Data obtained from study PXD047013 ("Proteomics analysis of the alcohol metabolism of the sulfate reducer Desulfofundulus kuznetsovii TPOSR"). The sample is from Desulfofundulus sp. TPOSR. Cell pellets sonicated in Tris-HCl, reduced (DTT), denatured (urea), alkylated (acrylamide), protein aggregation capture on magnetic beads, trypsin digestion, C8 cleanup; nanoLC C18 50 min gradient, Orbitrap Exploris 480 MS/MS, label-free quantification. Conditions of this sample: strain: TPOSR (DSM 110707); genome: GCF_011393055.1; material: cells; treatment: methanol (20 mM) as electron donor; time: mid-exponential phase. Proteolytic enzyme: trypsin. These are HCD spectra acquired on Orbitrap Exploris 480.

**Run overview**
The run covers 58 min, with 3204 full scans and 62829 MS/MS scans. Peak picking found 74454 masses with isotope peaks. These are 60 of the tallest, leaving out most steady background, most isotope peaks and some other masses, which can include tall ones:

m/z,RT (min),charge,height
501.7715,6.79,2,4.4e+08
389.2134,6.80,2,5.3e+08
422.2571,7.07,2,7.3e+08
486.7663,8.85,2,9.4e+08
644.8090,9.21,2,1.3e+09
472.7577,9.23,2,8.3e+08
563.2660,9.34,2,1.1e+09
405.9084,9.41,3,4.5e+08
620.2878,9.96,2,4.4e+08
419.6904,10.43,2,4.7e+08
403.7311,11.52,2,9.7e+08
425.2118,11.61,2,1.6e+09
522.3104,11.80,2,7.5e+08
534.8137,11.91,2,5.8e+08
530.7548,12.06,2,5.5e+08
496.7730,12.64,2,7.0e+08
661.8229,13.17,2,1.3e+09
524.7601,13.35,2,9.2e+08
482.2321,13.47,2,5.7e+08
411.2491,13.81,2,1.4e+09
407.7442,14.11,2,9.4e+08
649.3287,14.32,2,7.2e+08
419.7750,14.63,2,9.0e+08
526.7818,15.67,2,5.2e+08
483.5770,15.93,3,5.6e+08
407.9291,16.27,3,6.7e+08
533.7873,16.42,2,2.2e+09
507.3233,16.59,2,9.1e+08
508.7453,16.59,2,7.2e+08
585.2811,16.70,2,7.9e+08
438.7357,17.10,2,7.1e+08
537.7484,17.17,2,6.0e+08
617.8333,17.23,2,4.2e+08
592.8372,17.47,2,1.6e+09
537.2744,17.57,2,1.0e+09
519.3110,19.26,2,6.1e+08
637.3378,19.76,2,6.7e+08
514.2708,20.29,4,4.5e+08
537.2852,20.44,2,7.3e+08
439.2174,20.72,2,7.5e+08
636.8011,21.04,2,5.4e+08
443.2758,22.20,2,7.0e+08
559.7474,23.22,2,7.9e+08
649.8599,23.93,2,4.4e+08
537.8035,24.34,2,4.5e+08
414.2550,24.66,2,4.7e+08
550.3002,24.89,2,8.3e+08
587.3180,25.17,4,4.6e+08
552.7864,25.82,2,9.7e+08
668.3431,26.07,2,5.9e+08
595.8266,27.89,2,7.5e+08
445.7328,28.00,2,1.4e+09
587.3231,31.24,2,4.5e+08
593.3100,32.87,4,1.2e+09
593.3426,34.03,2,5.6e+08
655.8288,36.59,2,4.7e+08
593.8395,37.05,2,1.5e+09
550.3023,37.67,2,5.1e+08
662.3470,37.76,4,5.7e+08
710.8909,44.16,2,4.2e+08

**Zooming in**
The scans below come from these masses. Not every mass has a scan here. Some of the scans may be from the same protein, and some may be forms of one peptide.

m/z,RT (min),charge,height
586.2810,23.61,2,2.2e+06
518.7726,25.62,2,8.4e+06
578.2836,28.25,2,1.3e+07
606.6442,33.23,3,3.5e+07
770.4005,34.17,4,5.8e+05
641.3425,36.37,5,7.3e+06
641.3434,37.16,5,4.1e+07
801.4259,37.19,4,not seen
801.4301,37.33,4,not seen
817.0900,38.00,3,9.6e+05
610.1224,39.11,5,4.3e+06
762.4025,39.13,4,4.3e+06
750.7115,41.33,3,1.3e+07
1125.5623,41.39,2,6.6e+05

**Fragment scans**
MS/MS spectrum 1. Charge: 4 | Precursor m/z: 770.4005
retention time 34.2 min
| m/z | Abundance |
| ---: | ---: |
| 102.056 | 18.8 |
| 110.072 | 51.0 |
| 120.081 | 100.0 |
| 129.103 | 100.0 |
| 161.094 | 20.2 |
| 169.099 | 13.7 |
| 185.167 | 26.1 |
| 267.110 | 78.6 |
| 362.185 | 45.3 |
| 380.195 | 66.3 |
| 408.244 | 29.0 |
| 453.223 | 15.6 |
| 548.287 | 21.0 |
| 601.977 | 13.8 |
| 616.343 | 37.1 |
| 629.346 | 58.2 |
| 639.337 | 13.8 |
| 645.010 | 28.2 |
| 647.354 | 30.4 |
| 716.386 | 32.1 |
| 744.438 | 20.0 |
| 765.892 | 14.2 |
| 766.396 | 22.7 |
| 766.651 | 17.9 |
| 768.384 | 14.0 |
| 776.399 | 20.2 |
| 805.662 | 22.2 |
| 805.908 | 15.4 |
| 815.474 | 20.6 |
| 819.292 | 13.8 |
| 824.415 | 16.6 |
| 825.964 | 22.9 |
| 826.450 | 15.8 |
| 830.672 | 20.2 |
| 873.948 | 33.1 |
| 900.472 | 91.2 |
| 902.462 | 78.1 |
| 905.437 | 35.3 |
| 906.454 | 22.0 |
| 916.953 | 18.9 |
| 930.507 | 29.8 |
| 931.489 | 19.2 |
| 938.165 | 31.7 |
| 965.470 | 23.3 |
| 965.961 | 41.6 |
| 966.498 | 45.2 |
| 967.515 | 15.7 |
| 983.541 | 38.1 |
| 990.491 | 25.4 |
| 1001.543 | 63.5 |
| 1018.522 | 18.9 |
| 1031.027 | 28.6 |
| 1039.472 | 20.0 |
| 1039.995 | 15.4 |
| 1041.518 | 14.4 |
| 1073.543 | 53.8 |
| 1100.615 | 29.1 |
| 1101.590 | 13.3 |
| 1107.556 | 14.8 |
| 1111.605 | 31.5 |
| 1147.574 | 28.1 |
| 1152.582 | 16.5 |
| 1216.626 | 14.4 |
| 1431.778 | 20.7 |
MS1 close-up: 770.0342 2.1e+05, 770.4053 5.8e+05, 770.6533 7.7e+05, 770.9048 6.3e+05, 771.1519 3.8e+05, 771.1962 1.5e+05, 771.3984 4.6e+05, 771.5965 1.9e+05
Candidates:
- HEIPAVEELEKGPW(diox)PSFVADAKQEALR, 85%
Peak identities: 102.056 -> imm. E | 110.072 -> imm. H | 120.081 -> imm. F | 169.099 -> internal PA | 267.110 -> b2 | 362.185 -> b3-H2O | 380.195 -> b3 | 408.244 -> y7²⁺ | 453.223 -> b8²⁺ | 548.287 -> b5 | 601.977 -> y16³⁺ | 616.343 -> y5 | 629.346 -> b6-H2O | 639.337 -> internal PAVEEL | 647.354 -> b6 | 716.386 -> y13²⁺ | 744.438 -> y6 | 765.892 -> parent-H2O⁴⁺ | 768.384 -> y20³⁺ | 776.399 -> b7 | 815.474 -> y7 | 824.415 -> b14²⁺ | 873.948 -> y15²⁺ | 900.472 -> y24³⁺ | 902.462 -> y16²⁺ | 905.437 -> b8 | 930.507 -> y8 | 938.165 -> y25³⁺ | 966.498 -> y17²⁺ | 983.541 -> y9-H2O | 1001.543 -> y9 | 1018.522 -> b9 | 1031.027 -> y18²⁺ | 1100.615 -> y10 | 1147.574 -> b10 | 1216.626 -> y21²⁺ | 1431.778 -> y13

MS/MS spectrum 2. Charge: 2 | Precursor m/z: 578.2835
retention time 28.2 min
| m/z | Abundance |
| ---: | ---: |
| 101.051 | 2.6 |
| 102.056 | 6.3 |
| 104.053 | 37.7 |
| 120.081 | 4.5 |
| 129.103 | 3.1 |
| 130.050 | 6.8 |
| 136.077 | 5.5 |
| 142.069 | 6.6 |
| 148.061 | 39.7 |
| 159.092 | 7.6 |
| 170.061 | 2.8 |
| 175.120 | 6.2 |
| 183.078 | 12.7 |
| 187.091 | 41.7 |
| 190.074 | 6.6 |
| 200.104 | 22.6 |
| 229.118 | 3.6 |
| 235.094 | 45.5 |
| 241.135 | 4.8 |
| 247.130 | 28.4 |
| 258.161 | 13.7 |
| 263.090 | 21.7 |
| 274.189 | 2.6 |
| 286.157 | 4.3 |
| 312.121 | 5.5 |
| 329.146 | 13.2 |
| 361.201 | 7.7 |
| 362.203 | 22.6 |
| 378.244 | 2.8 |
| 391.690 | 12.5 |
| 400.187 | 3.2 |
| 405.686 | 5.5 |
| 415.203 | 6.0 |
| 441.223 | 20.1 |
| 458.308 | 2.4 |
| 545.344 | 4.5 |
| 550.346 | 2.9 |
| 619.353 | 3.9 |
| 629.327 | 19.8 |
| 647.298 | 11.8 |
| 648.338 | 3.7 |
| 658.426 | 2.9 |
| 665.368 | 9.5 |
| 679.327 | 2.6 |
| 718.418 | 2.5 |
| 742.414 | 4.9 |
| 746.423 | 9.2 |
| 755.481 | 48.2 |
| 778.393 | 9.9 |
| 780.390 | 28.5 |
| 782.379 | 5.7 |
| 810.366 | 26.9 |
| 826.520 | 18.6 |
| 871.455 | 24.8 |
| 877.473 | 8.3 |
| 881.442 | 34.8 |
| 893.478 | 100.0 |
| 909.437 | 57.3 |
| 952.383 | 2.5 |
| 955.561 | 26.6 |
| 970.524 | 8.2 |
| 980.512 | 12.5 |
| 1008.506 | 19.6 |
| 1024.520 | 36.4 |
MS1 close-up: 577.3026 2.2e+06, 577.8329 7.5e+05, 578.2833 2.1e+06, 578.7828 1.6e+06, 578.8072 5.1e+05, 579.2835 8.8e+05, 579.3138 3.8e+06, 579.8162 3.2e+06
Candidates:
- MMIDRYVVE, 99%
Peak identities: 102.056 -> imm. E | 104.053 -> imm. M | 130.050 -> y1-H2O | 136.077 -> imm. Y | 148.061 -> y1 | 229.118 -> y2-H2O | 235.094 -> a2 | 247.130 -> y2 | 263.090 -> b2 | 405.686 -> b6²⁺ | 647.298 -> b5 | 648.338 -> y5-NH3 | 665.368 -> y5 | 780.390 -> y6 | 810.366 -> b6 | 881.442 -> a7 | 893.478 -> y7 | 909.437 -> b7 | 980.512 -> a8 | 1008.506 -> b8 | 1024.520 -> y8

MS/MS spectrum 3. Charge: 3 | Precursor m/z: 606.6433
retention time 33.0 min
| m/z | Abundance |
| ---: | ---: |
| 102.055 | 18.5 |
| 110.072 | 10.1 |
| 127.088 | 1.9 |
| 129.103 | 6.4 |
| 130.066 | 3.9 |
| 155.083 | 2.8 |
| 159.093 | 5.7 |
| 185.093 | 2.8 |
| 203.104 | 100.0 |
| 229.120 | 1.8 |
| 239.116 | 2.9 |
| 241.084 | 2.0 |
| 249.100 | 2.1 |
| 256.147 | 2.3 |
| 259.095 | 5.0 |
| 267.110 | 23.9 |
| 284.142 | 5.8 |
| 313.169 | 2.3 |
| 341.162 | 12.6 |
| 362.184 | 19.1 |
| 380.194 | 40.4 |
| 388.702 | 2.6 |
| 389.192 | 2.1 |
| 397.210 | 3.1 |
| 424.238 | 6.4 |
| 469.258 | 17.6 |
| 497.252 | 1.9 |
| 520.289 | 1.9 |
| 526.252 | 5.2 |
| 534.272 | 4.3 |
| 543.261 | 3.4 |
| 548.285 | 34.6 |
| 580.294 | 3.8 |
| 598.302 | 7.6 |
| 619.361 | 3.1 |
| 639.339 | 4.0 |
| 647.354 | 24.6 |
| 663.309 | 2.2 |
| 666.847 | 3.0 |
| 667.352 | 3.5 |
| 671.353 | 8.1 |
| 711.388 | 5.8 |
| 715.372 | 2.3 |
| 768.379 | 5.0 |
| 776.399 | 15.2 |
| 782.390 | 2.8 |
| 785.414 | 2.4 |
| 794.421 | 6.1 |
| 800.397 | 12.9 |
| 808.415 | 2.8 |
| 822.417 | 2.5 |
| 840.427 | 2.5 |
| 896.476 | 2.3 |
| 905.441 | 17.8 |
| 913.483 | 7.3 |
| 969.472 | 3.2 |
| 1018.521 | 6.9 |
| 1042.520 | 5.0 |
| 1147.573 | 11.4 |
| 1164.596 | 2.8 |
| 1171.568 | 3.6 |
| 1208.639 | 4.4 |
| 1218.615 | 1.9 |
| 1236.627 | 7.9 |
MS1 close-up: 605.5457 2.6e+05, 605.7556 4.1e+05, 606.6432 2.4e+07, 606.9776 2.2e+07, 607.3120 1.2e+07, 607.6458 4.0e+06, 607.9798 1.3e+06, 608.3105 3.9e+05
Against scan 1, the neutral mass is about 1260.66 Da lighter. Shared peaks include that scan's b2, b3, b5, b6, b7, b8, b9 and b10.
Candidates:
- HEIPAVEELEKGPWPS, 99%
Peak identities: 102.055 -> imm. E | 110.072 -> imm. H | 127.088 -> internal GP-CO | 155.083 -> internal GP | 159.093 -> imm. W | 185.093 -> y2-H2O | 203.104 -> y2 | 229.120 -> internal VE | 239.116 -> a2 | 241.084 -> internal EE-H2O | 249.100 -> b2-H2O | 256.147 -> internal PW-CO | 259.095 -> internal EE | 267.110 -> b2 | 284.142 -> internal PW | 341.162 -> internal GPW | 362.184 -> b3-H2O | 380.194 -> b3 | 388.702 -> b7²⁺ | 397.210 -> internal PAVE | 469.258 -> internal KGPW | 520.289 -> a5 | 526.252 -> internal PAVEE | 543.261 -> y5 | 548.285 -> b5 | 619.361 -> a6 | 639.339 -> internal PAVEEL | 647.354 -> b6 | 666.847 -> b12²⁺ | 667.352 -> b12²⁺ isotope | 671.353 -> y6 | 715.372 -> b13²⁺ | 776.399 -> b7 | 782.390 -> y7-H2O | 800.397 -> y7 | 808.415 -> b14²⁺ | 905.441 -> b8 | 913.483 -> y8 | 1018.521 -> b9 | 1042.520 -> y9 | 1147.573 -> b10 | 1171.568 -> y10

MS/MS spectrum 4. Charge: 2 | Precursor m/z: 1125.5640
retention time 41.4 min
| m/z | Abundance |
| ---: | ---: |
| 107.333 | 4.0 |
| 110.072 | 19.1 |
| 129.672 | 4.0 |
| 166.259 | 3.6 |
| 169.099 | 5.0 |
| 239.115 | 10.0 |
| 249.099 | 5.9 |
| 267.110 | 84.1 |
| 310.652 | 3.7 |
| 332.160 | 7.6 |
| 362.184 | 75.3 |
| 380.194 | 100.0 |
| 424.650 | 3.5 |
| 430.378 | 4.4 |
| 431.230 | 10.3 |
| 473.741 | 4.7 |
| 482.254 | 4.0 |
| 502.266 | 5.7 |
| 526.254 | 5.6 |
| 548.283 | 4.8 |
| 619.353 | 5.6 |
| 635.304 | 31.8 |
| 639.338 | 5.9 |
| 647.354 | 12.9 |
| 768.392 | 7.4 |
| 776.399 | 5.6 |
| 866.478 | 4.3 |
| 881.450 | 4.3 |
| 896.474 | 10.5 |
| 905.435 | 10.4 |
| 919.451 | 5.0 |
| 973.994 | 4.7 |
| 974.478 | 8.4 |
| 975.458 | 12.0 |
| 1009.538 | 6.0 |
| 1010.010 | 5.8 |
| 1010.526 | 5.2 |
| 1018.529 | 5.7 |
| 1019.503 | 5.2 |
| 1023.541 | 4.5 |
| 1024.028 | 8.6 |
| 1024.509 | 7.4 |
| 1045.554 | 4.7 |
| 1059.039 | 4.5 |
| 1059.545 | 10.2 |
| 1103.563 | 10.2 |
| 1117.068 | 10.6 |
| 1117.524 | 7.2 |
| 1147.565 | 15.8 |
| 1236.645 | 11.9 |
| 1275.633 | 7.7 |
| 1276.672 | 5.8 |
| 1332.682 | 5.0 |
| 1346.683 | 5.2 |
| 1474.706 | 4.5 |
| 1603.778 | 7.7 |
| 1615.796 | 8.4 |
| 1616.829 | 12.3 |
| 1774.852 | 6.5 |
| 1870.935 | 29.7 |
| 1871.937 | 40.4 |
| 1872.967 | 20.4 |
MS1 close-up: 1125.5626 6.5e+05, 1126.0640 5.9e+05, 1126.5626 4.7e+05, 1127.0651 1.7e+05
Relative to scan 3, this peptide measures about 432.21 Da heavier. Shared peaks include that scan's b2, b3, b5, b6, b7, b8, b9 and b10. Shifted by that mass: that scan's y2 to 635.304 (y6 here), y5 to 975.458 (y9 here), y6 to 1103.563 (y10 here), y9 to 1474.706 (y13 here), y10 to 1603.778 (y14 here).
Candidates:
- HEIPAVEELEKGPWPSFVAD, 99%
Peak identities: 110.072 -> imm. H | 169.099 -> internal PA | 239.115 -> a2 | 249.099 -> b2-H2O | 267.110 -> b2 | 332.160 -> internal PSF | 362.184 -> b3-H2O | 380.194 -> b3 | 431.230 -> internal PSFV | 502.266 -> internal PSFVA | 526.254 -> internal PAVEE | 548.283 -> b5 | 619.353 -> a6 | 635.304 -> y6 | 639.338 -> internal PAVEEL | 647.354 -> b6 | 776.399 -> b7 | 905.435 -> b8 | 973.994 -> b17²⁺ | 975.458 -> y9 | 1018.529 -> b9 | 1059.039 -> b19²⁺ | 1059.545 -> b19²⁺ isotope | 1103.563 -> y10 | 1147.565 -> b10 | 1332.682 -> b12 | 1474.706 -> y13 | 1603.778 -> y14 | 1615.796 -> b14 | 1870.935 -> y17 | 1871.937 -> y17 isotope

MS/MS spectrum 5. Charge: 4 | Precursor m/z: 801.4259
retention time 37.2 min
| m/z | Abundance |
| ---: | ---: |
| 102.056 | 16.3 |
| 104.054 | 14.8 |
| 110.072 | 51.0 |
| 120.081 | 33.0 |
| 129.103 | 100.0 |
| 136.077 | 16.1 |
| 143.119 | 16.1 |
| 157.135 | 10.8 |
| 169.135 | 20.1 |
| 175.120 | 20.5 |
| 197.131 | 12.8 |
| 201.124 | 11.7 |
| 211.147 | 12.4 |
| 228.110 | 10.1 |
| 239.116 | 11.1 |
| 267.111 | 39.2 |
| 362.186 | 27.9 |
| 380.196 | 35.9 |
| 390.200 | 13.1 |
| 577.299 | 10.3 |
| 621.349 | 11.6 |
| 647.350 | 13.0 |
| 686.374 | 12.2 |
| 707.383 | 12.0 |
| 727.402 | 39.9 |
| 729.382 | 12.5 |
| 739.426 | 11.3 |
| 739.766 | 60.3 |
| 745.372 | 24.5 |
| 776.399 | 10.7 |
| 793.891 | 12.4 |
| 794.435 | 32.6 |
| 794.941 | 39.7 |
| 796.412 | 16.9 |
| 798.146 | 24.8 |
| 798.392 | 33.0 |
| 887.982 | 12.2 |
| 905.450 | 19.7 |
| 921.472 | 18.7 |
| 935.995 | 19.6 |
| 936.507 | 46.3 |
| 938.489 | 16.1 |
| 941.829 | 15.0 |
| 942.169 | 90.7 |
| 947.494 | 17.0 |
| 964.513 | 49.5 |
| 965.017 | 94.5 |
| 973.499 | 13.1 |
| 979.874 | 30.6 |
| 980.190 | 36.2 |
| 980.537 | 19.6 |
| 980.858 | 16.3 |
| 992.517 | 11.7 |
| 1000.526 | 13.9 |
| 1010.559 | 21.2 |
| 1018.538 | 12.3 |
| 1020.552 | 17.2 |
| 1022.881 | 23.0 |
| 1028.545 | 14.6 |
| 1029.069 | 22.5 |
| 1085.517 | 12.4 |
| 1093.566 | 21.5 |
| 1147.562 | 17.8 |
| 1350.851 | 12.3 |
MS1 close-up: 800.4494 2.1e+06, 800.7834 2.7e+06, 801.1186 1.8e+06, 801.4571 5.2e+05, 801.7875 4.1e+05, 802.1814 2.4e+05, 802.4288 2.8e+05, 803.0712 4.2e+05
Compared with scan 4, this peptide measures about 952.56 Da heavier. The peaks in common include scan 4's b2, b3, b6, b7, b8, b9 and b10.
Candidates:
- HEIPAVEELEKGPWPSFVADAKQEALRR, 90%
Peak identities: 102.056 -> imm. E | 110.072 -> imm. H | 120.081 -> imm. F | 175.120 -> y1 | 239.116 -> a2 | 267.111 -> b2 | 362.186 -> b3-H2O | 380.196 -> b3 | 647.350 -> b6 | 776.399 -> b7 | 794.435 -> y14²⁺ | 794.941 -> y14²⁺ isotope | 905.450 -> b8 | 935.995 -> y16²⁺ | 941.829 -> y25³⁺ | 964.513 -> y17²⁺ | 965.017 -> y17²⁺ isotope | 1000.526 -> b9-H2O | 1018.538 -> b9 | 1028.545 -> y18²⁺ | 1147.562 -> b10

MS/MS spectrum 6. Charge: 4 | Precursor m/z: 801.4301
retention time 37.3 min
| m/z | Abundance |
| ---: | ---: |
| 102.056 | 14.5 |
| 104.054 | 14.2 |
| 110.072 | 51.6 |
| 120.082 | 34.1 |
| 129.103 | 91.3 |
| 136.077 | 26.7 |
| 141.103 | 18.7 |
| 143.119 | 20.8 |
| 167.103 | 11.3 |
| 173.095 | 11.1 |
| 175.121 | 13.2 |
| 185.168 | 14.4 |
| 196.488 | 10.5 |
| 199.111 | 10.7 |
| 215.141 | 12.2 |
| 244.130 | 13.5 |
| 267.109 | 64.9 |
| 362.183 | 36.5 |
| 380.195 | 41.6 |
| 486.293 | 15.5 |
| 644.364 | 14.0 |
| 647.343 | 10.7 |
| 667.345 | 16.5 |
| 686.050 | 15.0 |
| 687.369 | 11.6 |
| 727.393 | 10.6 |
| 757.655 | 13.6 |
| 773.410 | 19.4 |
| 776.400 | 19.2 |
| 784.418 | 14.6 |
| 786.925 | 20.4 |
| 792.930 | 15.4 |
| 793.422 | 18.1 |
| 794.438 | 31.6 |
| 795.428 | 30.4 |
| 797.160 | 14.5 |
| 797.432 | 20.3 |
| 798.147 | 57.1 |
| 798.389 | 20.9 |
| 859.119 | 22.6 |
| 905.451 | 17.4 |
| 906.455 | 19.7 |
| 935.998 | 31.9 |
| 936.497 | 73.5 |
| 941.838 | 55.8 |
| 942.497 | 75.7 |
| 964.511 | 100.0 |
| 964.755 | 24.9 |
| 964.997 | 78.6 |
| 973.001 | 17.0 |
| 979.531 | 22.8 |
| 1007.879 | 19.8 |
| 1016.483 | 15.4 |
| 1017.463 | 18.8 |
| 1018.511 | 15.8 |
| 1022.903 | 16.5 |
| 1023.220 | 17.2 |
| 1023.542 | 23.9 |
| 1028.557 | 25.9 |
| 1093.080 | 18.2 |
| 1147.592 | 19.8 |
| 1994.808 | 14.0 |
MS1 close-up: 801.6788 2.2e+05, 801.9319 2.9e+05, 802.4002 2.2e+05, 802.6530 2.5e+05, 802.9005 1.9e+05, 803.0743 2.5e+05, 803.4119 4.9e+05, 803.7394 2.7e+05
The same precursor as scan 5 and at about the same time. Shared peaks include that scan's b7, b8, y1, y14²⁺, y16²⁺, y17²⁺, y18²⁺ and y25³⁺.
Candidates:
- HEIPAVEELEKGPWPSFVADAKQEALRR, 90%
Peak identities: 102.056 -> imm. E | 110.072 -> imm. H | 120.082 -> imm. F | 175.121 -> y1 | 267.109 -> b2 | 362.183 -> b3-H2O | 380.195 -> b3 | 486.293 -> y8²⁺ | 647.343 -> b6 | 686.050 -> y18³⁺ | 776.400 -> b7 | 794.438 -> y14²⁺ | 797.160 -> parent-NH3⁴⁺ | 905.451 -> b8 | 906.455 -> b8 isotope | 935.998 -> y16²⁺ | 941.838 -> y25³⁺ | 964.511 -> y17²⁺ | 964.997 -> b17-H2O²⁺ | 979.531 -> y26³⁺ | 1018.511 -> b9 | 1028.557 -> y18²⁺ | 1093.080 -> y19²⁺

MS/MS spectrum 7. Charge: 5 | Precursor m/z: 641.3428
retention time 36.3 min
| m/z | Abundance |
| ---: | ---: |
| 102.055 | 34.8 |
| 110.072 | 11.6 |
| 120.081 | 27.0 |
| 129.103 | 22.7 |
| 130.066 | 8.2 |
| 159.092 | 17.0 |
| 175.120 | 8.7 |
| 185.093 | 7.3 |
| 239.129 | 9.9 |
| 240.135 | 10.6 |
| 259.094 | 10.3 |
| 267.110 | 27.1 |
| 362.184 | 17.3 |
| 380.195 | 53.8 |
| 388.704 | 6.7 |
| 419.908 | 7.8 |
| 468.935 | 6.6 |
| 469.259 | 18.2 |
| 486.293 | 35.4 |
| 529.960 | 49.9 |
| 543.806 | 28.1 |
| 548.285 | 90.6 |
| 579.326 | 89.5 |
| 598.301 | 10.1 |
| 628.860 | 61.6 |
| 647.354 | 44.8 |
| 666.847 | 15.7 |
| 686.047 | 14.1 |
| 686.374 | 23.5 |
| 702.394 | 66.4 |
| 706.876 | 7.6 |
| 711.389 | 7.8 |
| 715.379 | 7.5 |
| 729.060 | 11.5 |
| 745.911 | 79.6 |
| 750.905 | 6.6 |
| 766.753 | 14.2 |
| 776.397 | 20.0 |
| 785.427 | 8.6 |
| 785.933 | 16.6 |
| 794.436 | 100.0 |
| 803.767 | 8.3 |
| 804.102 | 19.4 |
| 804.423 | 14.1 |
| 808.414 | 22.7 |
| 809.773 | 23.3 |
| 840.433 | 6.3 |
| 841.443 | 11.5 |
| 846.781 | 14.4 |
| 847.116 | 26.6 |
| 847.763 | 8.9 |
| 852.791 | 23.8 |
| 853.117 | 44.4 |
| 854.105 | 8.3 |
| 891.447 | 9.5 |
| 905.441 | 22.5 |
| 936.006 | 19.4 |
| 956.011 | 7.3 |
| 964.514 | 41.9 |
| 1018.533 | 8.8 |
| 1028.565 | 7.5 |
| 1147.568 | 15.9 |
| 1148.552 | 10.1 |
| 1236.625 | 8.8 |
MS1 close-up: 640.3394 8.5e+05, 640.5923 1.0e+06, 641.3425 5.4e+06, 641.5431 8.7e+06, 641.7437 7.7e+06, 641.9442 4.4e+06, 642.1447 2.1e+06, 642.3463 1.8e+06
Same neutral mass as scan 5, at another charge. The peaks in common include that scan's b8, b9, b10, y1, y14²⁺, y16²⁺, y17²⁺ and y18²⁺.
Candidates:
- HEIPAVEELEKGPWPSFVADAKQEALRR, 99%
Peak identities: 102.055 -> imm. E | 110.072 -> imm. H | 120.081 -> imm. F | 159.092 -> imm. W | 175.120 -> y1 | 185.093 -> internal PS | 239.129 -> b4²⁺ | 259.094 -> internal EE | 267.110 -> b2 | 362.184 -> b3-H2O | 380.195 -> b3 | 388.704 -> b7²⁺ | 469.259 -> internal KGPW | 486.293 -> y8²⁺ | 529.960 -> y14³⁺ | 543.806 -> y9²⁺ | 548.285 -> b5 | 579.326 -> y10²⁺ | 628.860 -> y11²⁺ | 647.354 -> b6 | 666.847 -> b12²⁺ | 686.047 -> y18³⁺ | 702.394 -> y12²⁺ | 715.379 -> b13²⁺ | 729.060 -> y19³⁺ | 745.911 -> y13²⁺ | 766.753 -> y20³⁺ | 776.397 -> b7 | 785.427 -> y14-H2O²⁺ | 794.436 -> y14²⁺ | 808.414 -> b14²⁺ | 809.773 -> y21³⁺ | 852.791 -> y22³⁺ | 891.447 -> b16-H2O²⁺ | 905.441 -> b8 | 936.006 -> y16²⁺ | 956.011 -> y17-NH3²⁺ | 964.514 -> y17²⁺ | 1018.533 -> b9 | 1028.565 -> y18²⁺ | 1147.568 -> b10

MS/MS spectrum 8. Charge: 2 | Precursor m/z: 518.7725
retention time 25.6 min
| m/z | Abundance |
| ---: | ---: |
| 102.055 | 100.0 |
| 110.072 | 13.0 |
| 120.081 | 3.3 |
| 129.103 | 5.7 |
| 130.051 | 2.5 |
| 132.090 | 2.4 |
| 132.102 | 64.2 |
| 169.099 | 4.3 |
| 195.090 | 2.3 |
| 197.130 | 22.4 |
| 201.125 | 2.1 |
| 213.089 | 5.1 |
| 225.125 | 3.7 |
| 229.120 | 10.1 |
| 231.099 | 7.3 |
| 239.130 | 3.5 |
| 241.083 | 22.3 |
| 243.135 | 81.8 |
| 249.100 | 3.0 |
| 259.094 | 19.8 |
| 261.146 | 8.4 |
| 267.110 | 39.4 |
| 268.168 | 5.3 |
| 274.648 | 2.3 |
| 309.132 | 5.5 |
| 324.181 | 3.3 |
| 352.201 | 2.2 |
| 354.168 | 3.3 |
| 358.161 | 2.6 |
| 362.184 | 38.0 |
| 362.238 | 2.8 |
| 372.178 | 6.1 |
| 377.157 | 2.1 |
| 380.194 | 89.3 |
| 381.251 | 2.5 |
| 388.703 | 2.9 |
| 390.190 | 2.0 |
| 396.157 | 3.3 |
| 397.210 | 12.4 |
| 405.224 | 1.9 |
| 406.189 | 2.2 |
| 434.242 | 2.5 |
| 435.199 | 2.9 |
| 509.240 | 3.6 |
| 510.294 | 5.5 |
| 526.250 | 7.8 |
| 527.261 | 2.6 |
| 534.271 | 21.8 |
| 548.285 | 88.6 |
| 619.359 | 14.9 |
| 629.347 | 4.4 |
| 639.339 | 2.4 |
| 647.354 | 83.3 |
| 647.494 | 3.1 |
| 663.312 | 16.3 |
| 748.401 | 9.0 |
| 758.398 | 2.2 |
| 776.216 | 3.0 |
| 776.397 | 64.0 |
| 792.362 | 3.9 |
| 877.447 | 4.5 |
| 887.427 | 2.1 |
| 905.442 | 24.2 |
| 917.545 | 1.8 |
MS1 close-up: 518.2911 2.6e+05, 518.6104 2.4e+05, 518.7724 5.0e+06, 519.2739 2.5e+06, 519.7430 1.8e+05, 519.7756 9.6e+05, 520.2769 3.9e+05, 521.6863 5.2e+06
Compared with scan 3, this peptide measures about 781.38 Da lighter. Recurring here: scan 3's b2, b3, b5, b6, b7, b7²⁺ and b8. Moved by the same mass: that scan's y8 to 132.102 (y1 here), y9 to 261.146 (y2 here), y10 to 390.190 (y3 here).
Candidates:
- HEIPAVEEL, 99%
Peak identities: 102.055 -> imm. E | 110.072 -> imm. H | 132.102 -> y1 | 169.099 -> internal PA | 201.125 -> internal VE-CO | 229.120 -> internal VE | 231.099 -> internal EE-CO | 239.130 -> b4²⁺ | 241.083 -> internal EE-H2O | 243.135 -> y2-H2O | 249.100 -> b2-H2O | 259.094 -> internal EE | 261.146 -> y2 | 267.110 -> b2 | 268.168 -> internal PAV | 274.648 -> b5²⁺ | 324.181 -> b6²⁺ | 352.201 -> a3 | 358.161 -> internal VEE | 362.184 -> b3-H2O | 372.178 -> y3-H2O | 380.194 -> b3 | 381.251 -> internal IPAV | 388.703 -> b7²⁺ | 390.190 -> y3 | 397.210 -> internal PAVE | 526.250 -> internal PAVEE | 548.285 -> b5 | 619.359 -> a6 | 629.347 -> b6-H2O | 639.339 -> y6-H2O | 647.354 -> b6 | 748.401 -> a7 | 776.397 -> b7 | 877.447 -> a8 | 887.427 -> b8-H2O | 905.442 -> b8

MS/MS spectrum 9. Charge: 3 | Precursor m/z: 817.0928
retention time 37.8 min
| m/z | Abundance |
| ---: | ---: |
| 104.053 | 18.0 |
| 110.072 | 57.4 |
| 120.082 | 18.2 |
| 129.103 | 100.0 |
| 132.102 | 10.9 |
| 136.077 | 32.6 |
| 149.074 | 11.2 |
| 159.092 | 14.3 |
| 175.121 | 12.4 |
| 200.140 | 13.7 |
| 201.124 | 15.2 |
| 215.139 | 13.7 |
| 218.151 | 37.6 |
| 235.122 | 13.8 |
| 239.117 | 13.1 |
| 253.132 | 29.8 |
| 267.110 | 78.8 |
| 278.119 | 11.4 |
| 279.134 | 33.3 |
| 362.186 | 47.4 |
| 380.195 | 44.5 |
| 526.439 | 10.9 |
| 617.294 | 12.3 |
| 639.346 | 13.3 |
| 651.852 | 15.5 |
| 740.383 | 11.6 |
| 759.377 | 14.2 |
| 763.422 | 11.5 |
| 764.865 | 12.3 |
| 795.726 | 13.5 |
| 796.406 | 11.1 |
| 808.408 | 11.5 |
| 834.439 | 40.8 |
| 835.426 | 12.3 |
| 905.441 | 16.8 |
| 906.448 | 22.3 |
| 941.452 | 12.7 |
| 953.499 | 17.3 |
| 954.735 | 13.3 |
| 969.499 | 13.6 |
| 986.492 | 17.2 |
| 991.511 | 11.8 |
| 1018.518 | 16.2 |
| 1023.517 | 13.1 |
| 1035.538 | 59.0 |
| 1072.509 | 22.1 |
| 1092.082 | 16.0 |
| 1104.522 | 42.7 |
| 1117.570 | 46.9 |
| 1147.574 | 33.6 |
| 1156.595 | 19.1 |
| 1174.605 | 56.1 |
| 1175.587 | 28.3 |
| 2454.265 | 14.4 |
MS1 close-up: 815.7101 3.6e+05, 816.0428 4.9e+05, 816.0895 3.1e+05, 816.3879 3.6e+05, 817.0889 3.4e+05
Against scan 4, this peptide measures about 199.14 Da heavier. Shared peaks include that scan's b2, b3, b8, b9 and b10. Moved by the same mass: that scan's y6 to 834.439 (y8 here), y9 to 1174.605 (y11 here).
Candidates:
- HEIPAVEELEKGPWPSFVADAK, 99%
Peak identities: 110.072 -> imm. H | 120.082 -> imm. F | 129.103 -> y1-H2O | 159.092 -> imm. W | 200.140 -> y2-H2O | 201.124 -> y2-NH3 | 218.151 -> y2 | 239.117 -> a2 | 267.110 -> b2 | 362.186 -> b3-H2O | 380.195 -> b3 | 617.294 -> internal PSFVAD | 651.852 -> y12²⁺ | 808.408 -> b14²⁺ | 834.439 -> y8 | 905.441 -> b8 | 1018.518 -> b9 | 1023.517 -> b18²⁺ | 1035.538 -> y19²⁺ | 1092.082 -> y20²⁺ | 1117.570 -> y10 | 1147.574 -> b10 | 1156.595 -> y21²⁺ | 1174.605 -> y11

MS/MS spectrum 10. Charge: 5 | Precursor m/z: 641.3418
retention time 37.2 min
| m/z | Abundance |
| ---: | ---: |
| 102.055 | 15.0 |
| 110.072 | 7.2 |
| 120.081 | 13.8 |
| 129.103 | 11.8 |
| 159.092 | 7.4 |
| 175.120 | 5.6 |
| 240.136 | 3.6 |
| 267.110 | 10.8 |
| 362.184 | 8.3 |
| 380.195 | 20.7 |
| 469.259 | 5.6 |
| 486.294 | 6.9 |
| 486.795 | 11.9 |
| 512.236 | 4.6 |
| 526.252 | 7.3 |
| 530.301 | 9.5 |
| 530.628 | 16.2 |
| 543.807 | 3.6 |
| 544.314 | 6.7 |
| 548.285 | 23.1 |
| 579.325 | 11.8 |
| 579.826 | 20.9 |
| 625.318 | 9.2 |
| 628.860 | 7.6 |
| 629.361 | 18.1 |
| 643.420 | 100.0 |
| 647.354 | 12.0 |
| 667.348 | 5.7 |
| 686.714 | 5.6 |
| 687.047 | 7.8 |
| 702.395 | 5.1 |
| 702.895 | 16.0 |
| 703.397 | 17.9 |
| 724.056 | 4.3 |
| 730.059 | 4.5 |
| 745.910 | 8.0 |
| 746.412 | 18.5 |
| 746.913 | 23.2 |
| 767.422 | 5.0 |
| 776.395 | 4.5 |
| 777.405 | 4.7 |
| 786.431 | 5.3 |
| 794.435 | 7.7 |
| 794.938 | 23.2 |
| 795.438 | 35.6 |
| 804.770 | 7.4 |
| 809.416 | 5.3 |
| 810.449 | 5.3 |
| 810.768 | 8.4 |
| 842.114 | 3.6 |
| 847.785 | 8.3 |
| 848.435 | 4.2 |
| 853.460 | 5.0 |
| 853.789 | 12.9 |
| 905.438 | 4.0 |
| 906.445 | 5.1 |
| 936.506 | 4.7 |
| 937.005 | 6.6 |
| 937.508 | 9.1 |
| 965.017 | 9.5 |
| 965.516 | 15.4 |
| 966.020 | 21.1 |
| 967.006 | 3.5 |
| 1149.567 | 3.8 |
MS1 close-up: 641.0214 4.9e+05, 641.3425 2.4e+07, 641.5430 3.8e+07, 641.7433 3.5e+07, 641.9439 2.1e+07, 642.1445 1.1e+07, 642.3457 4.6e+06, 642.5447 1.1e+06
Same neutral mass as scan 5, in a different charge state and at about the same time. Shared peaks include scan 5's b2, b3, b6, b7, b8, y1 and y14²⁺.
Candidates:
- HEIPAVEELEKGPWPSFVADAKQEALRR, 99%
Peak identities: 102.055 -> imm. E | 110.072 -> imm. H | 120.081 -> imm. F | 159.092 -> imm. W | 175.120 -> y1 | 267.110 -> b2 | 362.184 -> b3-H2O | 380.195 -> b3 | 469.259 -> internal KGPW | 486.294 -> y8²⁺ | 526.252 -> internal PAVEE | 543.807 -> y9²⁺ | 548.285 -> b5 | 579.325 -> y10²⁺ | 628.860 -> y11²⁺ | 647.354 -> b6 | 702.395 -> y12²⁺ | 745.910 -> y13²⁺ | 776.395 -> b7 | 794.435 -> y14²⁺ | 905.438 -> b8

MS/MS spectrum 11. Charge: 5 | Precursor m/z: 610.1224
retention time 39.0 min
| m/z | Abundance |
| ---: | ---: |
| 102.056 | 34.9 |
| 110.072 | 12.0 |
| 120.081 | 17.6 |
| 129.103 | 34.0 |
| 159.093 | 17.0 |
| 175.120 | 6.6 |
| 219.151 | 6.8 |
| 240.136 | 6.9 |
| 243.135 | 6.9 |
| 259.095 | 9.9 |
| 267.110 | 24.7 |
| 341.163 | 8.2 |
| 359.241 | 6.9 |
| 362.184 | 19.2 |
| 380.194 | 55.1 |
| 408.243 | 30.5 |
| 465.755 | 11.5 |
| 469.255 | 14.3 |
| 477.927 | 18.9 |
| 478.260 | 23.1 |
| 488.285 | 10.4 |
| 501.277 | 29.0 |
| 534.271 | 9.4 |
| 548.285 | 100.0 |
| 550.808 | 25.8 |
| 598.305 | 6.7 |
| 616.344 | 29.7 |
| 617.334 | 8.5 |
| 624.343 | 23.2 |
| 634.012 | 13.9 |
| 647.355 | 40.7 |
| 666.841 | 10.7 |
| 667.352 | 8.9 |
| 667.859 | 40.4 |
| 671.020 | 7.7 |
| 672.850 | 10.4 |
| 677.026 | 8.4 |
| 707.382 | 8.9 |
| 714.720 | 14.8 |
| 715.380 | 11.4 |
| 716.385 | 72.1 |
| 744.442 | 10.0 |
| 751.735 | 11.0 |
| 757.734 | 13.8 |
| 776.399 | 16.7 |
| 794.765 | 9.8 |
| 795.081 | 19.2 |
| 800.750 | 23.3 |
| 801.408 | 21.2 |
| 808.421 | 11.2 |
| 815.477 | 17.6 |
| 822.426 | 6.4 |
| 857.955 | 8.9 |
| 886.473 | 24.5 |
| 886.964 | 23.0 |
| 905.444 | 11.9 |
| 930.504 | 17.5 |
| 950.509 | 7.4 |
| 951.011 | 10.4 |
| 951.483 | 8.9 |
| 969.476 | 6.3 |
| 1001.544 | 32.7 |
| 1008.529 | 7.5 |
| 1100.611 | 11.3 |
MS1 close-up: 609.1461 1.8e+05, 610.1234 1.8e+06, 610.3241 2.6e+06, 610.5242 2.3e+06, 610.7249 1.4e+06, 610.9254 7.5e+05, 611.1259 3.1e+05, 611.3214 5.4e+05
Compared with scan 1, this peptide measures about 32.00 Da lighter. Shared peaks include that scan's y5, y6, y7, y7²⁺, y8, y9, y10 and y13²⁺. Shifted by that mass, divided by the ion's charge: scan 1's b14²⁺ to 808.421, y15²⁺ to 857.955, y16²⁺ to 886.473, y17²⁺ to 950.509, y20³⁺ to 757.734.
Candidates:
- HEIPAVEELEKGPWPSFVADAKQEALR, 99%
Peak identities: 102.056 -> imm. E | 110.072 -> imm. H | 120.081 -> imm. F | 159.093 -> imm. W | 175.120 -> y1 | 243.135 -> internal EI | 259.095 -> internal EE | 267.110 -> b2 | 341.163 -> internal GPW | 359.241 -> y3 | 362.184 -> b3-H2O | 380.194 -> b3 | 408.243 -> y7²⁺ | 465.755 -> y8²⁺ | 469.255 -> internal KGPW | 477.927 -> y13³⁺ | 478.260 -> y13³⁺ isotope | 488.285 -> y4 | 501.277 -> y9²⁺ | 548.285 -> b5 | 550.808 -> y10²⁺ | 616.344 -> y5 | 624.343 -> y11²⁺ | 634.012 -> y17³⁺ | 647.355 -> b6 | 666.841 -> b12²⁺ | 667.859 -> y12²⁺ | 677.026 -> y18³⁺ | 707.382 -> y13-H2O²⁺ | 714.720 -> y19³⁺ | 715.380 -> b13²⁺ | 716.385 -> y13²⁺ | 744.442 -> y6 | 757.734 -> y20³⁺ | 776.399 -> b7 | 800.750 -> y21³⁺ | 808.421 -> b14²⁺ | 815.477 -> y7 | 857.955 -> y15²⁺ | 886.473 -> y16²⁺ | 905.444 -> b8 | 930.504 -> y8 | 950.509 -> y17²⁺ | 951.011 -> y17²⁺ isotope | 1001.544 -> y9 | 1100.611 -> y10

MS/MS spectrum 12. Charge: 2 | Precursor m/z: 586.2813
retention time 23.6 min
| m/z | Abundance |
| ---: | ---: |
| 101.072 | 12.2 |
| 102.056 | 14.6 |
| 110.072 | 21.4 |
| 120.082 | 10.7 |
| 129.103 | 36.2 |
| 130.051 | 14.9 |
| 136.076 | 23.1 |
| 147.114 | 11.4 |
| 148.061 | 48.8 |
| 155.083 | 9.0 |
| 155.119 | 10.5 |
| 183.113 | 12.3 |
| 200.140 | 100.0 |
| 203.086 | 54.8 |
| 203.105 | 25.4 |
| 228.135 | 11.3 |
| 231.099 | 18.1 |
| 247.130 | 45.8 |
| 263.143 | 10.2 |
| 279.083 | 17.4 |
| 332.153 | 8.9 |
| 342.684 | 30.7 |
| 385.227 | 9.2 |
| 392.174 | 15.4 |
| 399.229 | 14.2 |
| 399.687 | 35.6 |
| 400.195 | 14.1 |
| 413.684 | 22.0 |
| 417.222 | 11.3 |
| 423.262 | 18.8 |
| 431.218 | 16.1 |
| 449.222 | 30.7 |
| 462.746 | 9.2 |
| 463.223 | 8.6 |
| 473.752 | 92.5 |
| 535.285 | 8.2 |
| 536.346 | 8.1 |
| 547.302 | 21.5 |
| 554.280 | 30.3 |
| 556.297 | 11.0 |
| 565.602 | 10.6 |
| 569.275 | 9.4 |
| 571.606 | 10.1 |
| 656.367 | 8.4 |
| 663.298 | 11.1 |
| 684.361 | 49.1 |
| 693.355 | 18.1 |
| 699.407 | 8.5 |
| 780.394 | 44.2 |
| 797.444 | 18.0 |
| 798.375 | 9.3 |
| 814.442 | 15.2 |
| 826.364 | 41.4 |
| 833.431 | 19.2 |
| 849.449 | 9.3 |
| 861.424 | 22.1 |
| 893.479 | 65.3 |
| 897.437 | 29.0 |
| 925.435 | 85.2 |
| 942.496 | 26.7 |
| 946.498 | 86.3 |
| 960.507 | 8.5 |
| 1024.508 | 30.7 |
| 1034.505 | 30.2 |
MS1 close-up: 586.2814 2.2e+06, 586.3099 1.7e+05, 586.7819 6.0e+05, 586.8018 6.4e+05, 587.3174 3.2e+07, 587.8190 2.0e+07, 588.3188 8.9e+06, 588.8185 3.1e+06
Compared with scan 2, this peptide measures about 16.00 Da heavier. The peaks in common include that scan's y1, y2, y6 and y7. Shifted by that mass, divided by the ion's charge: that scan's b2 to 279.083, b5 to 663.298, b6 to 826.364, b6²⁺ to 413.684, b7 to 925.435.
Candidates:
- M(ox)MIDRYVVE, 55%
- MM(ox)IDRYVVE, 40%
Peak identities (best match): 102.056 -> imm. E | 130.051 -> y1-H2O | 136.076 -> imm. Y | 148.061 -> y1 | 247.130 -> y2 | 279.083 -> b2 | 332.153 -> b5²⁺ | 392.174 -> b3 | 413.684 -> b6²⁺ | 463.223 -> b7²⁺ | 554.280 -> parent-CH4SO²⁺ | 663.298 -> b5 | 780.394 -> y6 | 798.375 -> a6 | 826.364 -> b6 | 893.479 -> y7 | 897.437 -> a7 | 925.435 -> b7 | 960.507 -> b8-CH4SO | 1024.508 -> b8

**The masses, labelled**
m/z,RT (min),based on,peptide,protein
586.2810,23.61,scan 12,M(ox)MIDRYVVE (site uncertain),Dissimilatory sulfite reductase alpha subunit (A0A1M6D9M2)
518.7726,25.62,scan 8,HEIPAVEEL,Dissimilatory sulfite reductase alpha subunit (A0A1M6D9M2)
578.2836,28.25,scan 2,MMIDRYVVE,Dissimilatory sulfite reductase alpha subunit (A0A1M6D9M2)
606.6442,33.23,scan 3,HEIPAVEELEKGPWPS,Dissimilatory sulfite reductase alpha subunit (A0A1M6D9M2)
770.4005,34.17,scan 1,HEIPAVEELEKGPW(diox)PSFVADAKQEALR,Dissimilatory sulfite reductase alpha subunit (A0A1M6D9M2)
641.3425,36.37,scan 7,HEIPAVEELEKGPWPSFVADAKQEALRR,Dissimilatory sulfite reductase alpha subunit (A0A1M6D9M2)
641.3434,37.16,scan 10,HEIPAVEELEKGPWPSFVADAKQEALRR,Dissimilatory sulfite reductase alpha subunit (A0A1M6D9M2)
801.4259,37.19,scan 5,HEIPAVEELEKGPWPSFVADAKQEALRR,Dissimilatory sulfite reductase alpha subunit (A0A1M6D9M2)
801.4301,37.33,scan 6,HEIPAVEELEKGPWPSFVADAKQEALRR,Dissimilatory sulfite reductase alpha subunit (A0A1M6D9M2)
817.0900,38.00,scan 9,HEIPAVEELEKGPWPSFVADAK,Dissimilatory sulfite reductase alpha subunit (A0A1M6D9M2)
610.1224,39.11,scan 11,HEIPAVEELEKGPWPSFVADAKQEALR,Dissimilatory sulfite reductase alpha subunit (A0A1M6D9M2)
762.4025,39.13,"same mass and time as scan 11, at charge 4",HEIPAVEELEKGPWPSFVADAKQEALR,Dissimilatory sulfite reductase alpha subunit (A0A1M6D9M2)
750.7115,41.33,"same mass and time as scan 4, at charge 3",HEIPAVEELEKGPWPSFVAD,Dissimilatory sulfite reductase alpha subunit (A0A1M6D9M2)
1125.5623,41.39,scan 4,HEIPAVEELEKGPWPSFVAD,Dissimilatory sulfite reductase alpha subunit (A0A1M6D9M2)

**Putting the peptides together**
- Scans 1, 2, 3, 4, 5, 6, 7, 8, 9, 10, 11 and 12: 7 peptides of Dissimilatory sulfite reductase alpha subunit (SAMN02745219_00872, A0A1M6D9M2, Desulfofundulus thermosubterraneus). These scans cover residues 39-66 and 74-82 of its 471 residues.